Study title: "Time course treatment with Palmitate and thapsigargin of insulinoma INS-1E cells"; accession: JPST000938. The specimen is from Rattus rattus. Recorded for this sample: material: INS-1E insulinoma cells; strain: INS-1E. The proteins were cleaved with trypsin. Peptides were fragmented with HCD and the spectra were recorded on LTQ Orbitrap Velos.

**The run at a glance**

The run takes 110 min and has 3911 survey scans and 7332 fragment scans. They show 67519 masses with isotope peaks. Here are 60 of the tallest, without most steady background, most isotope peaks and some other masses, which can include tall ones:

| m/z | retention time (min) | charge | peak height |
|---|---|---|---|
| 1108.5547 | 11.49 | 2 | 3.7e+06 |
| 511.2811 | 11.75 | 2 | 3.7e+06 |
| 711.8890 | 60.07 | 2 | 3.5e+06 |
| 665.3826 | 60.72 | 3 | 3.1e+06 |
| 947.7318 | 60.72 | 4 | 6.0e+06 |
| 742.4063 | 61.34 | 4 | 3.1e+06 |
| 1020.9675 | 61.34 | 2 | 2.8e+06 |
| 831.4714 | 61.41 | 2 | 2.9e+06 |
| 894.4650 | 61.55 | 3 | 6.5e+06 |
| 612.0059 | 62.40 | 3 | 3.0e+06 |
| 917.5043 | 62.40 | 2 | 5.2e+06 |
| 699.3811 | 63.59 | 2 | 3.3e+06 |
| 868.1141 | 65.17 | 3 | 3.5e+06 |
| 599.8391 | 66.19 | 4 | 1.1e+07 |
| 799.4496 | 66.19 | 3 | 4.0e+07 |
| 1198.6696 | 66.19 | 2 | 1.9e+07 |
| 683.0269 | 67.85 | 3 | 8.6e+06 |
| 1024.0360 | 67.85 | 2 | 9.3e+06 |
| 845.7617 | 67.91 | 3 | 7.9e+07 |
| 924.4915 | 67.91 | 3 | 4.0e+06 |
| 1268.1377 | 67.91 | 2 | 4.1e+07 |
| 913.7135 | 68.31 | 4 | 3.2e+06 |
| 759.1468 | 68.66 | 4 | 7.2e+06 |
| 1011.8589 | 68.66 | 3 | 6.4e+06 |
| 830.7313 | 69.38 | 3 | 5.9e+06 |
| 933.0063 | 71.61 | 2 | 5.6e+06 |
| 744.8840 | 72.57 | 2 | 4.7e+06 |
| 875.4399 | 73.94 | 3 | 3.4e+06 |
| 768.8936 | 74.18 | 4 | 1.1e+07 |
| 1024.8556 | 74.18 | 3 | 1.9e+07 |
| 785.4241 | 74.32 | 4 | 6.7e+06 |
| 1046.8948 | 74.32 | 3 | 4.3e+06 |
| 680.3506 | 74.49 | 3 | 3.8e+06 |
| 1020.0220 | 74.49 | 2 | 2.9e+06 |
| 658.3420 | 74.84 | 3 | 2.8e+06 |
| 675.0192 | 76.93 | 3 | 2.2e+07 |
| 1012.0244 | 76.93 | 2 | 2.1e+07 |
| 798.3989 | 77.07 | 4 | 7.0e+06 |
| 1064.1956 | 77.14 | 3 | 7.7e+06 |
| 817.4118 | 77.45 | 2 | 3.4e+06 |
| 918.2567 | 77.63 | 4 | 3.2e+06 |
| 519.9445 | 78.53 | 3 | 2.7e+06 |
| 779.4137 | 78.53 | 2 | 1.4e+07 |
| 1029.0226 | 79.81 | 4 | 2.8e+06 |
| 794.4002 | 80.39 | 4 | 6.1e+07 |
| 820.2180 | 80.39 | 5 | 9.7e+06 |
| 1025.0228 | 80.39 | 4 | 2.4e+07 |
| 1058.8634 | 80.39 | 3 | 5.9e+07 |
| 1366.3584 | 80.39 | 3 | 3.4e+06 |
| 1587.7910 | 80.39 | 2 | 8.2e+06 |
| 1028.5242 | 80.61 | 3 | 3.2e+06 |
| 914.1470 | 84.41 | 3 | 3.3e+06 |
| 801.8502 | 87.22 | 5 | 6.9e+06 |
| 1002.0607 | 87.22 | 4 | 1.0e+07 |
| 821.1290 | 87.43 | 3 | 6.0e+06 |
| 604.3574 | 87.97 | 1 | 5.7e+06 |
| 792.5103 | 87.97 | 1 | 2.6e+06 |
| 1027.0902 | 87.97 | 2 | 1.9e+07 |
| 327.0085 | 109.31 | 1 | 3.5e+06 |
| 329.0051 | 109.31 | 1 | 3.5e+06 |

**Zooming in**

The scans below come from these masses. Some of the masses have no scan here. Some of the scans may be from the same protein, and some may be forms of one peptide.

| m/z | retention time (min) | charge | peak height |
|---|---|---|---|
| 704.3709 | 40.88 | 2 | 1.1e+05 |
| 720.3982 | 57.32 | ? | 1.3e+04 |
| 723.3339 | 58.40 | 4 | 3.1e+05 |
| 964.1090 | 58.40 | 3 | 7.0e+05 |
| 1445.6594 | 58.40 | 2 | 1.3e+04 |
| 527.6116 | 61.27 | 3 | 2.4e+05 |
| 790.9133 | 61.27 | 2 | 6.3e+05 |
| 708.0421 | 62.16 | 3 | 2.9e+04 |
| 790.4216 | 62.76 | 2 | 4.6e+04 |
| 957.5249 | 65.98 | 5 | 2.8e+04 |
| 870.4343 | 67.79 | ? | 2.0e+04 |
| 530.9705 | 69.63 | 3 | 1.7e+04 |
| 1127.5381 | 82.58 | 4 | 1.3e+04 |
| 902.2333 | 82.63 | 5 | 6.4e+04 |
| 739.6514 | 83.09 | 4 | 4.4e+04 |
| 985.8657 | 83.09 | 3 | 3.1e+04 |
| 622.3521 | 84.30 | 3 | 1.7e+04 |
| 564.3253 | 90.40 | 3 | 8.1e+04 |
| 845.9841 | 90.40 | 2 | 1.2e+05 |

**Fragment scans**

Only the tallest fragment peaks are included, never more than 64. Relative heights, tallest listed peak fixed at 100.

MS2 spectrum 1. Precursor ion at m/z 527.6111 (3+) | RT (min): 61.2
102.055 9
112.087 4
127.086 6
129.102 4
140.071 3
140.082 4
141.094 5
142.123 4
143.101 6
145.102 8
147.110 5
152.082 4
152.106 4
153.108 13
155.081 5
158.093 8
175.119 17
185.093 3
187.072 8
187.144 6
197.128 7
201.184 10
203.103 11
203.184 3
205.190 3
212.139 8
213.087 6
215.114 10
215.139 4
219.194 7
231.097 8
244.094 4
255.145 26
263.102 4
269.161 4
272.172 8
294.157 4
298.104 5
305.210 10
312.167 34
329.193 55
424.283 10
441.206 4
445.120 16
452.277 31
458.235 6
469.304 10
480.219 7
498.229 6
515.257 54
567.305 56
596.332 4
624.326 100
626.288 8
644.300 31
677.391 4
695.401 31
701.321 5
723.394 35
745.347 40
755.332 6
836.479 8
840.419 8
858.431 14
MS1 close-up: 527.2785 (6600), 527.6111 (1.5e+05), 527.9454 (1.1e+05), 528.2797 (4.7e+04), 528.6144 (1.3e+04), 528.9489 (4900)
Labelled peaks: 175.12 is y1 +R | 272.17 is y2 +P | 329.19 is y3 +G | 458.24 is y4 +E | 515.26 is y5 +G | 644.30 is y6 +E | 745.35 is y7 +T | 858.43 is y8 +L | 452.28 is b1 +[iTRAQ8plex]-F | 567.31 is b2 +D | 624.33 is b3 +G | 723.39 is b4 +V | 836.48 is b5 +L | 158.09 is y1-NH3 | 255.15 is y2-NH3 | 312.17 is y3-NH3 | 441.21 is y4-NH3 | 498.23 is y5-NH3 | 626.29 is y6-H2O | 840.42 is y8-H2O | 424.28 is a1 | 596.33 is a3 | 695.40 is a4 | 127.09 is GP-CO internal | 155.08 is GP internal | 187.07 is EG internal | 187.14 is LT-CO internal | 197.13 is LT-H2O internal | 203.10 is TE-CO internal | 213.09 is TE-H2O internal | 215.14 is LT internal | 231.10 is TE internal | 244.09 is GEG internal | 102.06 is immonium E | 112.09 is immonium R-NH3 | 305.21 is cleaved tag
First choice: [iTRAQ8plex]-FDGVLTEGEGPR - confident
Protein: ERO1-like protein alpha (Ero1a, Q8R4A1, Rattus norvegicus)

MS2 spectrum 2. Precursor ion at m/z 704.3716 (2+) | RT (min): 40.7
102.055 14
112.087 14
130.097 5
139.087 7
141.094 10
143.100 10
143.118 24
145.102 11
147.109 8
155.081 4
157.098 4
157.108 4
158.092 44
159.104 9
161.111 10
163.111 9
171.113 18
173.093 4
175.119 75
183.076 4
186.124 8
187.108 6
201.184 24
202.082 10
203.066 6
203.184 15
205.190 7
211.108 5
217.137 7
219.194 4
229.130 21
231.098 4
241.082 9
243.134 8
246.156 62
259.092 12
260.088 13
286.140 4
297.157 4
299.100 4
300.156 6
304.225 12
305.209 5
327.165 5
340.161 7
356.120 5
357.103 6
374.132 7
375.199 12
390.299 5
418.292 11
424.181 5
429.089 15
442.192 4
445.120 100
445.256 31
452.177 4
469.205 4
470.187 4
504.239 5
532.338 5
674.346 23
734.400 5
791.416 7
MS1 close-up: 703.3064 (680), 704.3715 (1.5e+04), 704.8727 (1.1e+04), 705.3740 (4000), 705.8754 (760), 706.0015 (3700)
Labelled peaks: 175.12 is y1 +R | 246.16 is y2 +A | 375.20 is y3 +E | 504.24 is y4 +E | 674.35 is y6 +GL | 418.29 is b1 +[iTRAQ8plex]-L | 532.34 is b2 +N | 734.40 is b4 +SD | 791.42 is b5 +G | 157.11 is y1-H2O | 158.09 is y1-NH3 | 229.13 is y2-NH3 | 300.16 is y5-H2O++ | 390.30 is a1 | 260.09 is SDG internal | 286.14 is DGL internal | 374.13 is NSDG internal | 102.06 is immonium E | 112.09 is immonium R-NH3 | 305.21 is cleaved tag
First choice: [iTRAQ8plex]-LNSDGLEEAR - confident
Protein: Phosphoglycerate mutase (Bpgm, Q7TP58, Rattus norvegicus)

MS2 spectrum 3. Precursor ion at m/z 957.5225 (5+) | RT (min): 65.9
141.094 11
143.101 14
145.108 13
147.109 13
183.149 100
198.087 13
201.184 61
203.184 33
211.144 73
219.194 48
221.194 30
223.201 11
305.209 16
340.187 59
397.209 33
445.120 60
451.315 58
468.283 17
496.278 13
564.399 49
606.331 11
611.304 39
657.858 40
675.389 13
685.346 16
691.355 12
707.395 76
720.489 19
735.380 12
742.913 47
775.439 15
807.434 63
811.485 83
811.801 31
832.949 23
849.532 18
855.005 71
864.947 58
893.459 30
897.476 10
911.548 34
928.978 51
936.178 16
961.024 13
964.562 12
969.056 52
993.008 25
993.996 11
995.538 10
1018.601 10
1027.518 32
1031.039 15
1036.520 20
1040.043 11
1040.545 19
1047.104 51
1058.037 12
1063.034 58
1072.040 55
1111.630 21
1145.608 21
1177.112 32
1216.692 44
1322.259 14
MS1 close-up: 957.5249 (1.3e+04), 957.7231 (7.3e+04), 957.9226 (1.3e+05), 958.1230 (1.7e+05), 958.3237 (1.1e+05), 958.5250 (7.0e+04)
Labelled peaks: 451.32 is y1 +K[iTRAQ8plex] | 564.40 is y2 +L | 720.49 is y4 +GV | 849.53 is y5 +E | 964.56 is y6 +D | 811.49 is y9++ +PK[iTRAQ8plex]Q | 855.01 is y10++ +S | 911.55 is y11++ +I | 969.06 is y12++ +D | 1018.60 is y13++ +V | 1047.10 is y14++ +G | 1111.63 is y15++ +E | 1216.69 is y17++ +PL | 606.33 is b3 +[iTRAQ8plex]-TAE | 735.38 is b4 +E | 657.86 is b6++ +M[Oxidation]K[iTRAQ8plex] | 707.40 is b7++ +V | 742.91 is b8++ +A | 807.43 is b9++ +E | 1027.52 is b14-NH3++ | 1063.03 is b15-NH3++ | 183.15 is PL-CO internal | 211.14 is PL internal | 340.19 is PLE internal | 397.21 is PLEG internal | 496.28 is PLEGV internal | 611.30 is PLEGVD internal | 305.21 is cleaved tag
First choice: [iTRAQ8plex]-TAEEM[Oxidation]K[iTRAQ8plex]VAENGAQSAPLPLEGVDISPK[iTRAQ8plex]QDEGVLK[iTRAQ8plex] - confident
Protein: Peptidyl-prolyl cis-trans isomerase FKBP4 (Fkbp4, Q9QVC8, Rattus norvegicus)

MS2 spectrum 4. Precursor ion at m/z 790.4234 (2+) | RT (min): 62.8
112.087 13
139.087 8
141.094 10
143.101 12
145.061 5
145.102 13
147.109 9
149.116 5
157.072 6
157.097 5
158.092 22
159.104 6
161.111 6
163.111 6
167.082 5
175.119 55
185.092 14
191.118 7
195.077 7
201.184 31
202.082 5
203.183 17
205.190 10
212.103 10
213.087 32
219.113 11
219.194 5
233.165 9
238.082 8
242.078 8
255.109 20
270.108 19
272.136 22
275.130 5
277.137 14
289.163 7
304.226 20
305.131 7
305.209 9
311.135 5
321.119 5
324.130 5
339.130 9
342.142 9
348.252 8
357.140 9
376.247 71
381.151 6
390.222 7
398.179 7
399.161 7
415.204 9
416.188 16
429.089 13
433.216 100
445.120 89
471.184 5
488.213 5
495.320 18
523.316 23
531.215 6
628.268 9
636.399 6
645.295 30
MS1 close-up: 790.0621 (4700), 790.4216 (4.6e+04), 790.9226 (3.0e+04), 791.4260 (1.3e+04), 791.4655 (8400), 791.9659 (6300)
Labelled peaks: 175.12 is y1 +R | 289.16 is y2 +N | 433.22 is y4 +GS | 645.30 is y6 +PD | 416.19 is y8++ +AD | 376.25 is b1 +[iTRAQ8plex]-A | 523.32 is b2 +F | 636.40 is b3 +I | 158.09 is y1-NH3 | 272.14 is y2-NH3 | 415.20 is y4-H2O | 531.22 is y5-NH3 | 628.27 is y6-NH3 | 348.25 is a1 | 495.32 is a2 | 145.06 is GS internal | 185.09 is DP-CO internal | 202.08 is SN internal | 213.09 is DP internal | 270.11 is PDG internal | 357.14 is PDGS internal | 471.18 is PDGSN internal | 112.09 is immonium R-NH3 | 305.21 is cleaved tag
First choice: [iTRAQ8plex]-AFILADPDGSNR - confident
Protein: Neutral ceramidase (Asah2, Q91XT9, Rattus norvegicus)

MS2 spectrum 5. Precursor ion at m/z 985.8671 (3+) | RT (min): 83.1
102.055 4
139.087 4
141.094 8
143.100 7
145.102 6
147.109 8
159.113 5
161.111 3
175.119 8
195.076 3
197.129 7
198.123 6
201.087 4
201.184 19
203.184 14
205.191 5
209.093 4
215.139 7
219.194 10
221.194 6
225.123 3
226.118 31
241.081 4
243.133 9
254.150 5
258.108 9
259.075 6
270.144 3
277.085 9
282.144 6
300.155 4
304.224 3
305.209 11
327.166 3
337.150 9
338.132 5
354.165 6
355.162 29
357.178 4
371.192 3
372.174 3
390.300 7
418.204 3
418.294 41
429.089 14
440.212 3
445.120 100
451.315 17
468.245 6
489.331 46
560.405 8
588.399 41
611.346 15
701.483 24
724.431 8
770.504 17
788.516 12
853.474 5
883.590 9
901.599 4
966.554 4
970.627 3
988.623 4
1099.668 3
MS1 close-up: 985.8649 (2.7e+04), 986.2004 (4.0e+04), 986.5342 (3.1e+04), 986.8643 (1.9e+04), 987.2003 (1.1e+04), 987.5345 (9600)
Labelled peaks: 451.32 is y1 +K[iTRAQ8plex] | 611.35 is y2 +C[Carbamidomethyl] | 724.43 is y3 +L | 853.47 is y4 +E | 966.55 is y5 +L | 418.29 is b1 +[iTRAQ8plex]-I | 489.33 is b2 +A | 588.40 is b3 +V | 701.48 is b4 +L | 788.52 is b5 +S | 901.60 is b6 +L | 988.62 is b7 +S | 770.50 is b5-H2O | 883.59 is b6-H2O | 970.63 is b7-H2O | 1099.67 is b8-H2O | 390.30 is a1 | 560.41 is a3 | 337.15 is EPQ-H2O internal | 354.17 is ELE-H2O internal | 355.16 is EPQ internal | 371.19 is QEL internal | 372.17 is ELE internal | 468.25 is PQEL internal | 102.06 is immonium E | 305.21 is cleaved tag
First choice: [iTRAQ8plex]-IAVLSLSEM[Oxidation]EPQELELELC[Carbamidomethyl]K[iTRAQ8plex] - confident
Protein: Inositol polyphosphate-5-phosphatase F (Inpp5f, A0A8I5ZLP4, Rattus norvegicus)

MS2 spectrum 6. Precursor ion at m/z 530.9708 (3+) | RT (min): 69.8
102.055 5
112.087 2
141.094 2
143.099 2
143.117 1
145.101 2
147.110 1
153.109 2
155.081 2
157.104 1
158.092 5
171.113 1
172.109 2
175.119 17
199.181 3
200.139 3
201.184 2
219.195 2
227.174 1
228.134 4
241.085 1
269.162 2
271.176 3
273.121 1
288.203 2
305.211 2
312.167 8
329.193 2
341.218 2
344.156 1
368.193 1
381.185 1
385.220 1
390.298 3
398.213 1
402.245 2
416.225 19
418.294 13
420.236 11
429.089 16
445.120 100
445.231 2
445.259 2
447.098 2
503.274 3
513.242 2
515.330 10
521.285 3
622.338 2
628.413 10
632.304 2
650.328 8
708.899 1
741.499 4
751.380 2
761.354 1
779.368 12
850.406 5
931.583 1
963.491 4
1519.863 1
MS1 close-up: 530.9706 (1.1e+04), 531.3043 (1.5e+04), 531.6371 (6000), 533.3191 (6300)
Labelled peaks: 175.12 is y1 +R | 288.20 is y2 +L | 402.25 is y3 +N | 515.33 is y4 +I | 628.41 is y5 +L | 741.50 is y6 +L | 420.24 is b1 +[iTRAQ8plex]-D | 521.29 is b2 +T | 650.33 is b3 +E | 779.37 is b4 +E | 850.41 is b5 +A | 963.49 is b6 +L | 158.09 is y1-NH3 | 271.18 is y2-NH3 | 385.22 is y3-NH3 | 503.27 is b2-H2O | 761.35 is b4-H2O | 622.34 is a3 | 751.38 is a4 | 341.22 is LIN internal | 102.06 is immonium E | 112.09 is immonium R-NH3 | 305.21 is cleaved tag
First choice: [iTRAQ8plex]-DTEEALLINLR - confident
Protein: RPTOR independent companion of MTOR, complex 2 (Rictor, A0A8I5ZNG4, Rattus norvegicus)

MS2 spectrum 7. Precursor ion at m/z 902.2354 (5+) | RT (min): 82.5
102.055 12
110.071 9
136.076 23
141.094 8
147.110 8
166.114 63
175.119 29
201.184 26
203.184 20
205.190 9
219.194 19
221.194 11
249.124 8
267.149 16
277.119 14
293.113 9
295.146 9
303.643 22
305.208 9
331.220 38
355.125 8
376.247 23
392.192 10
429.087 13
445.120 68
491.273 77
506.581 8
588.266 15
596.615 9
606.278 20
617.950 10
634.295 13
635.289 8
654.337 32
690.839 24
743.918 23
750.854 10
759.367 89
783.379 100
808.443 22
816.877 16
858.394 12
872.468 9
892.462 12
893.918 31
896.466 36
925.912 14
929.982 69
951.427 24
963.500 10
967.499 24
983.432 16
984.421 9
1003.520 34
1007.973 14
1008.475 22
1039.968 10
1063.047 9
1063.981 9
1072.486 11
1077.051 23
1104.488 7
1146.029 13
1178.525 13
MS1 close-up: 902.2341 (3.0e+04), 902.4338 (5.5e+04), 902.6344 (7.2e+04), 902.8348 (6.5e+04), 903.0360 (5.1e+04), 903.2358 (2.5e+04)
Labelled peaks: 175.12 is y1 +R | 331.22 is y2 +R | 166.11 is y2++ | 606.28 is y4 +C[Carbamidomethyl]D | 303.64 is y4++ | 634.30 is y10++ | 690.84 is y11++ +L | 759.37 is y12++ +H | 506.58 is y12+++ | 816.88 is y13++ +D | 925.91 is y15++ +AM[Oxidation] | 983.43 is y16++ +D | 1039.97 is y17++ +L | 1104.49 is y18++ +E | 376.25 is b1 +[iTRAQ8plex]-A | 491.27 is b2 +D | 654.34 is b3 +Y | 783.38 is b4 +E | 896.47 is b5 +I | 967.50 is b6 +A | 743.92 is b8++ +SK[iTRAQ8plex] | 808.44 is b9++ +E | 872.47 is b10++ +Q | 929.98 is b11++ +D | 1003.52 is b12++ +F | 1077.05 is b13++ +F | 588.27 is y4-H2O | 750.85 is y12-NH3++ | 893.92 is y15-CH4SO++ | 951.43 is y16-CH4SO++ | 1007.97 is y17-CH4SO++ | 1072.49 is y18-CH4SO++ | 249.12 is FE-CO internal | 267.15 is FF-CO internal | 277.12 is FE internal | 293.11 is YE internal | 295.15 is FF internal | 102.06 is immonium E | 110.07 is immonium H | 136.08 is immonium Y | 305.21 is cleaved tag | 1008.48 is y17-CH4SO++ iso1
First choice: [iTRAQ8plex]-ADYEIASK[iTRAQ8plex]EQDFFFELDAM[Oxidation]DHLQSFIADC[Carbamidomethyl]DRR - confident
Protein: RNA-binding protein Luc7-like (Luc7l2, B2RYP6, Rattus norvegicus)

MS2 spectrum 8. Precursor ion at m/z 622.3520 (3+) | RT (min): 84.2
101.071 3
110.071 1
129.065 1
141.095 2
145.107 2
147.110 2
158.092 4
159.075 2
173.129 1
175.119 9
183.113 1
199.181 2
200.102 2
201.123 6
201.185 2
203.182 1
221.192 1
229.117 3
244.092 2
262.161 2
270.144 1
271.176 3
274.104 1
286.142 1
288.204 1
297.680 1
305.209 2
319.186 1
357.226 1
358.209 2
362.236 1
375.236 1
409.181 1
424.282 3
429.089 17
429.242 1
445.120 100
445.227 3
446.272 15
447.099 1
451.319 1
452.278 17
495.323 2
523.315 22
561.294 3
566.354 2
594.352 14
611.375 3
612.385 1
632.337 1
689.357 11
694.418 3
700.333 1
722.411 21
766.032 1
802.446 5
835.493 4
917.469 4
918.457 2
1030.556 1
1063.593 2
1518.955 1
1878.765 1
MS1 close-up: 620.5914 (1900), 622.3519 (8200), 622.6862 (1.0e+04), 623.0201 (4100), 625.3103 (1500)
Labelled peaks: 175.12 is y1 +R | 288.20 is y2 +L | 375.24 is y3 +S | 446.27 is y4 +A | 561.29 is y5 +D | 632.34 is y6 +A | 689.36 is y7 +G | 802.45 is y8 +L | 917.47 is y9 +D | 1030.56 is y10 +I | 452.28 is b1 +[iTRAQ8plex]-F | 523.32 is b2 +A | 594.35 is b3 +A | 722.41 is b4 +Q | 835.49 is b5 +L | 1063.59 is b7 +ID | 158.09 is y1-NH3 | 271.18 is y2-NH3 | 357.23 is y3-H2O | 358.21 is y3-NH3 | 429.24 is y4-NH3 | 424.28 is a1 | 495.32 is a2 | 566.35 is a3 | 694.42 is a4 | 129.07 is GA internal | 159.08 is AS internal | 173.13 is SL-CO internal | 183.11 is SL-H2O internal | 200.10 is AQ internal | 201.12 is SL internal | 229.12 is ID internal | 244.09 is GAD internal | 274.10 is DAS internal | 286.14 is DLG internal | 101.07 is immonium Q | 305.21 is cleaved tag | 918.46 is y9 iso1
First choice: [iTRAQ8plex]-FAAQLIDLGADASLR - confident
Protein: CAP-Gly domain-containing linker protein 4 (Clip4, Q66HD5, Rattus norvegicus)

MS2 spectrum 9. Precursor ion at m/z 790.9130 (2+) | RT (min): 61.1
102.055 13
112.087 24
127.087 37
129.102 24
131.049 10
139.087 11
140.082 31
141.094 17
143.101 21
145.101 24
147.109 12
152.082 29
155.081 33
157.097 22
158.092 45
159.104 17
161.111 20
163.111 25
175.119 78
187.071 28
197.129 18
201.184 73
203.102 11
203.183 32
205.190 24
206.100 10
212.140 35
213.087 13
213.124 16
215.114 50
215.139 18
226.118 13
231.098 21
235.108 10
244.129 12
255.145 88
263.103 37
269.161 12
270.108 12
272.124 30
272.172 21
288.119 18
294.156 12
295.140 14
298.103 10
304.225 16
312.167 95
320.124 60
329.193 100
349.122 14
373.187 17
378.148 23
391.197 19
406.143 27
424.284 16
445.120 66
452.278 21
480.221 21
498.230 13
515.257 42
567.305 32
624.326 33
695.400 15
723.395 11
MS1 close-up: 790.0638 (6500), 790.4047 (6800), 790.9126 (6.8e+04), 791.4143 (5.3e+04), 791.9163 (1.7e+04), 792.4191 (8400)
Same neutral mass as scan 1, in a different charge state and at about the same time. Shared peaks include scan 1's b1, b2, b3, b4, y1, y2, y3 and y5.
Labelled peaks: 175.12 is y1 +R | 272.17 is y2 +P | 329.19 is y3 +G | 515.26 is y5 +GE | 452.28 is b1 +[iTRAQ8plex]-F | 567.31 is b2 +D | 624.33 is b3 +G | 723.40 is b4 +V | 158.09 is y1-NH3 | 255.15 is y2-NH3 | 312.17 is y3-NH3 | 498.23 is y5-NH3 | 424.28 is a1 | 695.40 is a4 | 270.11 is TEG-H2O internal | 272.12 is DGV internal | 288.12 is TEG internal | 102.06 is immonium E | 112.09 is immonium R-NH3
First choice: [iTRAQ8plex]-FDGVLTEGEGPR - confident
Protein: ERO1-like protein alpha (Ero1a, Q8R4A1, Rattus norvegicus)

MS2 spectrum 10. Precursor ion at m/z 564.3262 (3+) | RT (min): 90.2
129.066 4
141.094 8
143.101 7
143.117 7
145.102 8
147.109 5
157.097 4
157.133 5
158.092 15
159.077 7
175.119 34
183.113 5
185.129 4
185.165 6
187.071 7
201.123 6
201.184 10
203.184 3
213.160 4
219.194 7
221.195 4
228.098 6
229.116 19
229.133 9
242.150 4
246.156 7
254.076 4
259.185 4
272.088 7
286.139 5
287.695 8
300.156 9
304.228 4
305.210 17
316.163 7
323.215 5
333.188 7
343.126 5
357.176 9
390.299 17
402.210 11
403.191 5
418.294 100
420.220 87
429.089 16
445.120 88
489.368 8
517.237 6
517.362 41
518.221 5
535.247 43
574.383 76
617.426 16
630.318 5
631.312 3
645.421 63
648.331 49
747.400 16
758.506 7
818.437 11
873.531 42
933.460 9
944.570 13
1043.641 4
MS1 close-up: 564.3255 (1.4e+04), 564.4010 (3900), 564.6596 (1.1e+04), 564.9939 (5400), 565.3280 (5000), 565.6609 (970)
Labelled peaks: 175.12 is y1 +R | 246.16 is y2 +A | 333.19 is y3 +S | 420.22 is y4 +S | 535.25 is y5 +D | 648.33 is y6 +L | 747.40 is y7 +V | 818.44 is y8 +A | 933.46 is y9 +D | 418.29 is b1 +[iTRAQ8plex]-L | 517.36 is b2 +V | 574.38 is b3 +G | 645.42 is b4 +A | 758.51 is b5 +L | 873.53 is b6 +D | 944.57 is b7 +A | 1043.64 is b8 +V | 158.09 is y1-NH3 | 316.16 is y3-NH3 | 402.21 is y4-H2O | 403.19 is y4-NH3 | 517.24 is y5-H2O | 518.22 is y5-NH3 | 630.32 is y6-H2O | 390.30 is a1 | 489.37 is a2 | 617.43 is a4 | 129.07 is GA internal | 157.10 is VG internal | 157.13 is AL-CO internal | 159.08 is SA internal | 185.13 is AL internal | 185.17 is VL-CO internal | 187.07 is DA internal | 201.12 is LD-CO internal | 213.16 is VL internal | 229.12 is LD internal | 242.15 is GAL internal | 286.14 is DAV internal | 300.16 is ALD internal | 357.18 is GALD internal | 305.21 is cleaved tag | 631.31 is y6-H2O iso1
First choice: [iTRAQ8plex]-LVGALDAVLDSSAR - confident
Protein: TBC1 domain family, member 8 (Tbc1d8, F1LWZ7, Rattus norvegicus)

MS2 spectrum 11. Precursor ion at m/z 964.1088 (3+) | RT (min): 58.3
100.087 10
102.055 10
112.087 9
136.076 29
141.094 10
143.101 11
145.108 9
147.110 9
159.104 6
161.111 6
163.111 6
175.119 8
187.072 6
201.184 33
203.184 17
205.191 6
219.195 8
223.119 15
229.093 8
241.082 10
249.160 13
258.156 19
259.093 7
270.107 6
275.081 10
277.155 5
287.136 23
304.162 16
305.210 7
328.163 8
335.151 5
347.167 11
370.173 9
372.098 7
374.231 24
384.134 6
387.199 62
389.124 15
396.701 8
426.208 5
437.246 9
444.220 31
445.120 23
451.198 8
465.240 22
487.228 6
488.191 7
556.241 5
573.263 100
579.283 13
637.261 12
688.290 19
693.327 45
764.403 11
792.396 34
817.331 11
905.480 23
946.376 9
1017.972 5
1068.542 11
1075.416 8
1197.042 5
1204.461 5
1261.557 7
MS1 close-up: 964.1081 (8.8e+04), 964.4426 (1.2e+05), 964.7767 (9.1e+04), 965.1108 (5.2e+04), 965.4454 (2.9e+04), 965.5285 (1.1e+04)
Labelled peaks: 304.16 is y2 +RE | 451.20 is y3 +M[Oxidation] | 637.26 is y5 +GE | 465.24 is b1 +[iTRAQ8plex]-C[Carbamidomethyl] | 579.28 is b2 +N | 693.33 is b3 +N | 792.40 is b4 +V | 905.48 is b5 +L | 1068.54 is b6 +Y | 287.14 is y2-NH3 | 387.20 is y3-CH4SO | 573.26 is y5-CH4SO | 688.29 is y6-CH4SO | 817.33 is y7-CH4SO | 946.38 is y8-CH4SO | 1075.42 is y9-CH4SO | 1204.46 is y10-CH4SO | 437.25 is a1 | 764.40 is a4 | 328.16 is NNV internal | 102.06 is immonium E | 112.09 is immonium R-NH3 | 136.08 is immonium Y | 305.21 is cleaved tag
First choice: [iTRAQ8plex]-C[Carbamidomethyl]NNVLYIRGVEEEEEDGEM[Oxidation]RE - fairly confident
Protein: Small nuclear ribonucleoprotein F (Snrpf, A6IFZ1, Rattus norvegicus)

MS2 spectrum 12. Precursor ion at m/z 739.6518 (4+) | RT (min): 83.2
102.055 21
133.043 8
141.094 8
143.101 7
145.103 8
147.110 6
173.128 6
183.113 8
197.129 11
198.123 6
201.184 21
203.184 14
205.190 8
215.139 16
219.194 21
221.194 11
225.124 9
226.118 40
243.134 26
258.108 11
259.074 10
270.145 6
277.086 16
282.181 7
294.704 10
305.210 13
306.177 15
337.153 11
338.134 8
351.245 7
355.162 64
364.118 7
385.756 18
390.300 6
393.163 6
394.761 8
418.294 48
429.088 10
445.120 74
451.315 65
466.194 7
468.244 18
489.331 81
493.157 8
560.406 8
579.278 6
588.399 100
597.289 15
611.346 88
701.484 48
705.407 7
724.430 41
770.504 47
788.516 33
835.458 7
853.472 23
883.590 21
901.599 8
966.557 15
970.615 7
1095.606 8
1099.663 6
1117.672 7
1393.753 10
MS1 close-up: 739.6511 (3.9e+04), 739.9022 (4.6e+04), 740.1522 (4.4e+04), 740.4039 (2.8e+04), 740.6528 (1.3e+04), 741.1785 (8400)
Same neutral mass as scan 5, at another charge and at about the same time. Recurring here: scan 5's b4, b5, b6, y1, y2, y3, y4 and y5.
Labelled peaks: 451.32 is y1 +K[iTRAQ8plex] | 611.35 is y2 +C[Carbamidomethyl] | 306.18 is y2++ | 724.43 is y3 +L | 853.47 is y4 +E | 966.56 is y5 +L | 1095.61 is y6 +E | 418.29 is b1 +[iTRAQ8plex]-I | 489.33 is b2 +A | 588.40 is b3 +V | 701.48 is b4 +L | 788.52 is b5 +S | 901.60 is b6 +L | 1117.67 is b8 +SE | 1393.75 is b10 +M[Oxidation]E | 835.46 is y4-H2O | 770.50 is b5-H2O | 883.59 is b6-H2O | 970.62 is b7-H2O | 1099.66 is b8-H2O | 390.30 is a1 | 560.41 is a3 | 198.12 is PQ-CO internal | 215.14 is EL-CO internal | 225.12 is EL-H2O internal | 226.12 is PQ internal | 243.13 is EL internal | 258.11 is QE internal | 259.07 is EM[Oxidation]-H2O internal | 277.09 is EM[Oxidation] internal | 337.15 is EPQ-H2O internal | 355.16 is EPQ internal | 364.12 is SEM[Oxidation] internal | 468.24 is PQEL internal | 493.16 is SEM[Oxidation]E internal | 597.29 is PQELE internal | 102.06 is immonium E | 133.04 is immonium C(cam) | 305.21 is cleaved tag
First choice: [iTRAQ8plex]-IAVLSLSEM[Oxidation]EPQELELELC[Carbamidomethyl]K[iTRAQ8plex] - confident
Protein: Inositol polyphosphate-5-phosphatase F (Inpp5f, A0A8I5ZLP4, Rattus norvegicus)

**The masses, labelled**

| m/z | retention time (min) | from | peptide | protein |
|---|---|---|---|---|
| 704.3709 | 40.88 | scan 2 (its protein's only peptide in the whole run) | [iTRAQ8plex]-LNSDGLEEAR | Bpgm (rests on one peptide) |
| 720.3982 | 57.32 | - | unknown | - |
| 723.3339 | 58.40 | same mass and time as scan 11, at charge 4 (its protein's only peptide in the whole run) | [iTRAQ8plex]-C[Carbamidomethyl]NNVLYIRGVEEEEEDGEM[Oxidation]RE | Snrpf (rests on one peptide) |
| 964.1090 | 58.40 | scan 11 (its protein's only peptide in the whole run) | [iTRAQ8plex]-C[Carbamidomethyl]NNVLYIRGVEEEEEDGEM[Oxidation]RE | Snrpf (rests on one peptide) |
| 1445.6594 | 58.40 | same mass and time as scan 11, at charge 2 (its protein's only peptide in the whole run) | [iTRAQ8plex]-C[Carbamidomethyl]NNVLYIRGVEEEEEDGEM[Oxidation]RE | Snrpf (rests on one peptide) |
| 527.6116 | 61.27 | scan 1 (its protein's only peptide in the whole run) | [iTRAQ8plex]-FDGVLTEGEGPR | Ero1a (rests on one peptide) |
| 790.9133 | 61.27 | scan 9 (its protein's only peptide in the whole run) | [iTRAQ8plex]-FDGVLTEGEGPR | Ero1a (rests on one peptide) |
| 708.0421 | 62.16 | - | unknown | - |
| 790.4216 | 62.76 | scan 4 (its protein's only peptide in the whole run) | [iTRAQ8plex]-AFILADPDGSNR | Asah2 (rests on one peptide) |
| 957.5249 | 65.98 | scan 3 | [iTRAQ8plex]-TAEEM[Oxidation]K[iTRAQ8plex]VAENGAQSAPLPLEGVDISPK[iTRAQ8plex]QDEGVLK[iTRAQ8plex] | Fkbp4 |
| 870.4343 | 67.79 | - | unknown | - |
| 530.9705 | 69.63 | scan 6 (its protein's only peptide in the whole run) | [iTRAQ8plex]-DTEEALLINLR | Rictor (rests on one peptide) |
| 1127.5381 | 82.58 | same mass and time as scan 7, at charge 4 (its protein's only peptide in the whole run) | [iTRAQ8plex]-ADYEIASK[iTRAQ8plex]EQDFFFELDAM[Oxidation]DHLQSFIADC[Carbamidomethyl]DRR | Luc7l2 (rests on one peptide) |
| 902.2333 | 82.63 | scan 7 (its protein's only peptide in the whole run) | [iTRAQ8plex]-ADYEIASK[iTRAQ8plex]EQDFFFELDAM[Oxidation]DHLQSFIADC[Carbamidomethyl]DRR | Luc7l2 (rests on one peptide) |
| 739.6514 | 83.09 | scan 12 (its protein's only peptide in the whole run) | [iTRAQ8plex]-IAVLSLSEM[Oxidation]EPQELELELC[Carbamidomethyl]K[iTRAQ8plex] | Inpp5f (rests on one peptide) |
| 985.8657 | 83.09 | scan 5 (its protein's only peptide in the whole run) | [iTRAQ8plex]-IAVLSLSEM[Oxidation]EPQELELELC[Carbamidomethyl]K[iTRAQ8plex] | Inpp5f (rests on one peptide) |
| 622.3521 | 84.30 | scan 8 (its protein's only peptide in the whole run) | [iTRAQ8plex]-FAAQLIDLGADASLR | Clip4 (rests on one peptide) |
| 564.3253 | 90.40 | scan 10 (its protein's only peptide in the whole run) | [iTRAQ8plex]-LVGALDAVLDSSAR | Tbc1d8 (rests on one peptide) |
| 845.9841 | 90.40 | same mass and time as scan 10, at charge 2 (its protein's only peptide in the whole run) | [iTRAQ8plex]-LVGALDAVLDSSAR | Tbc1d8 (rests on one peptide) |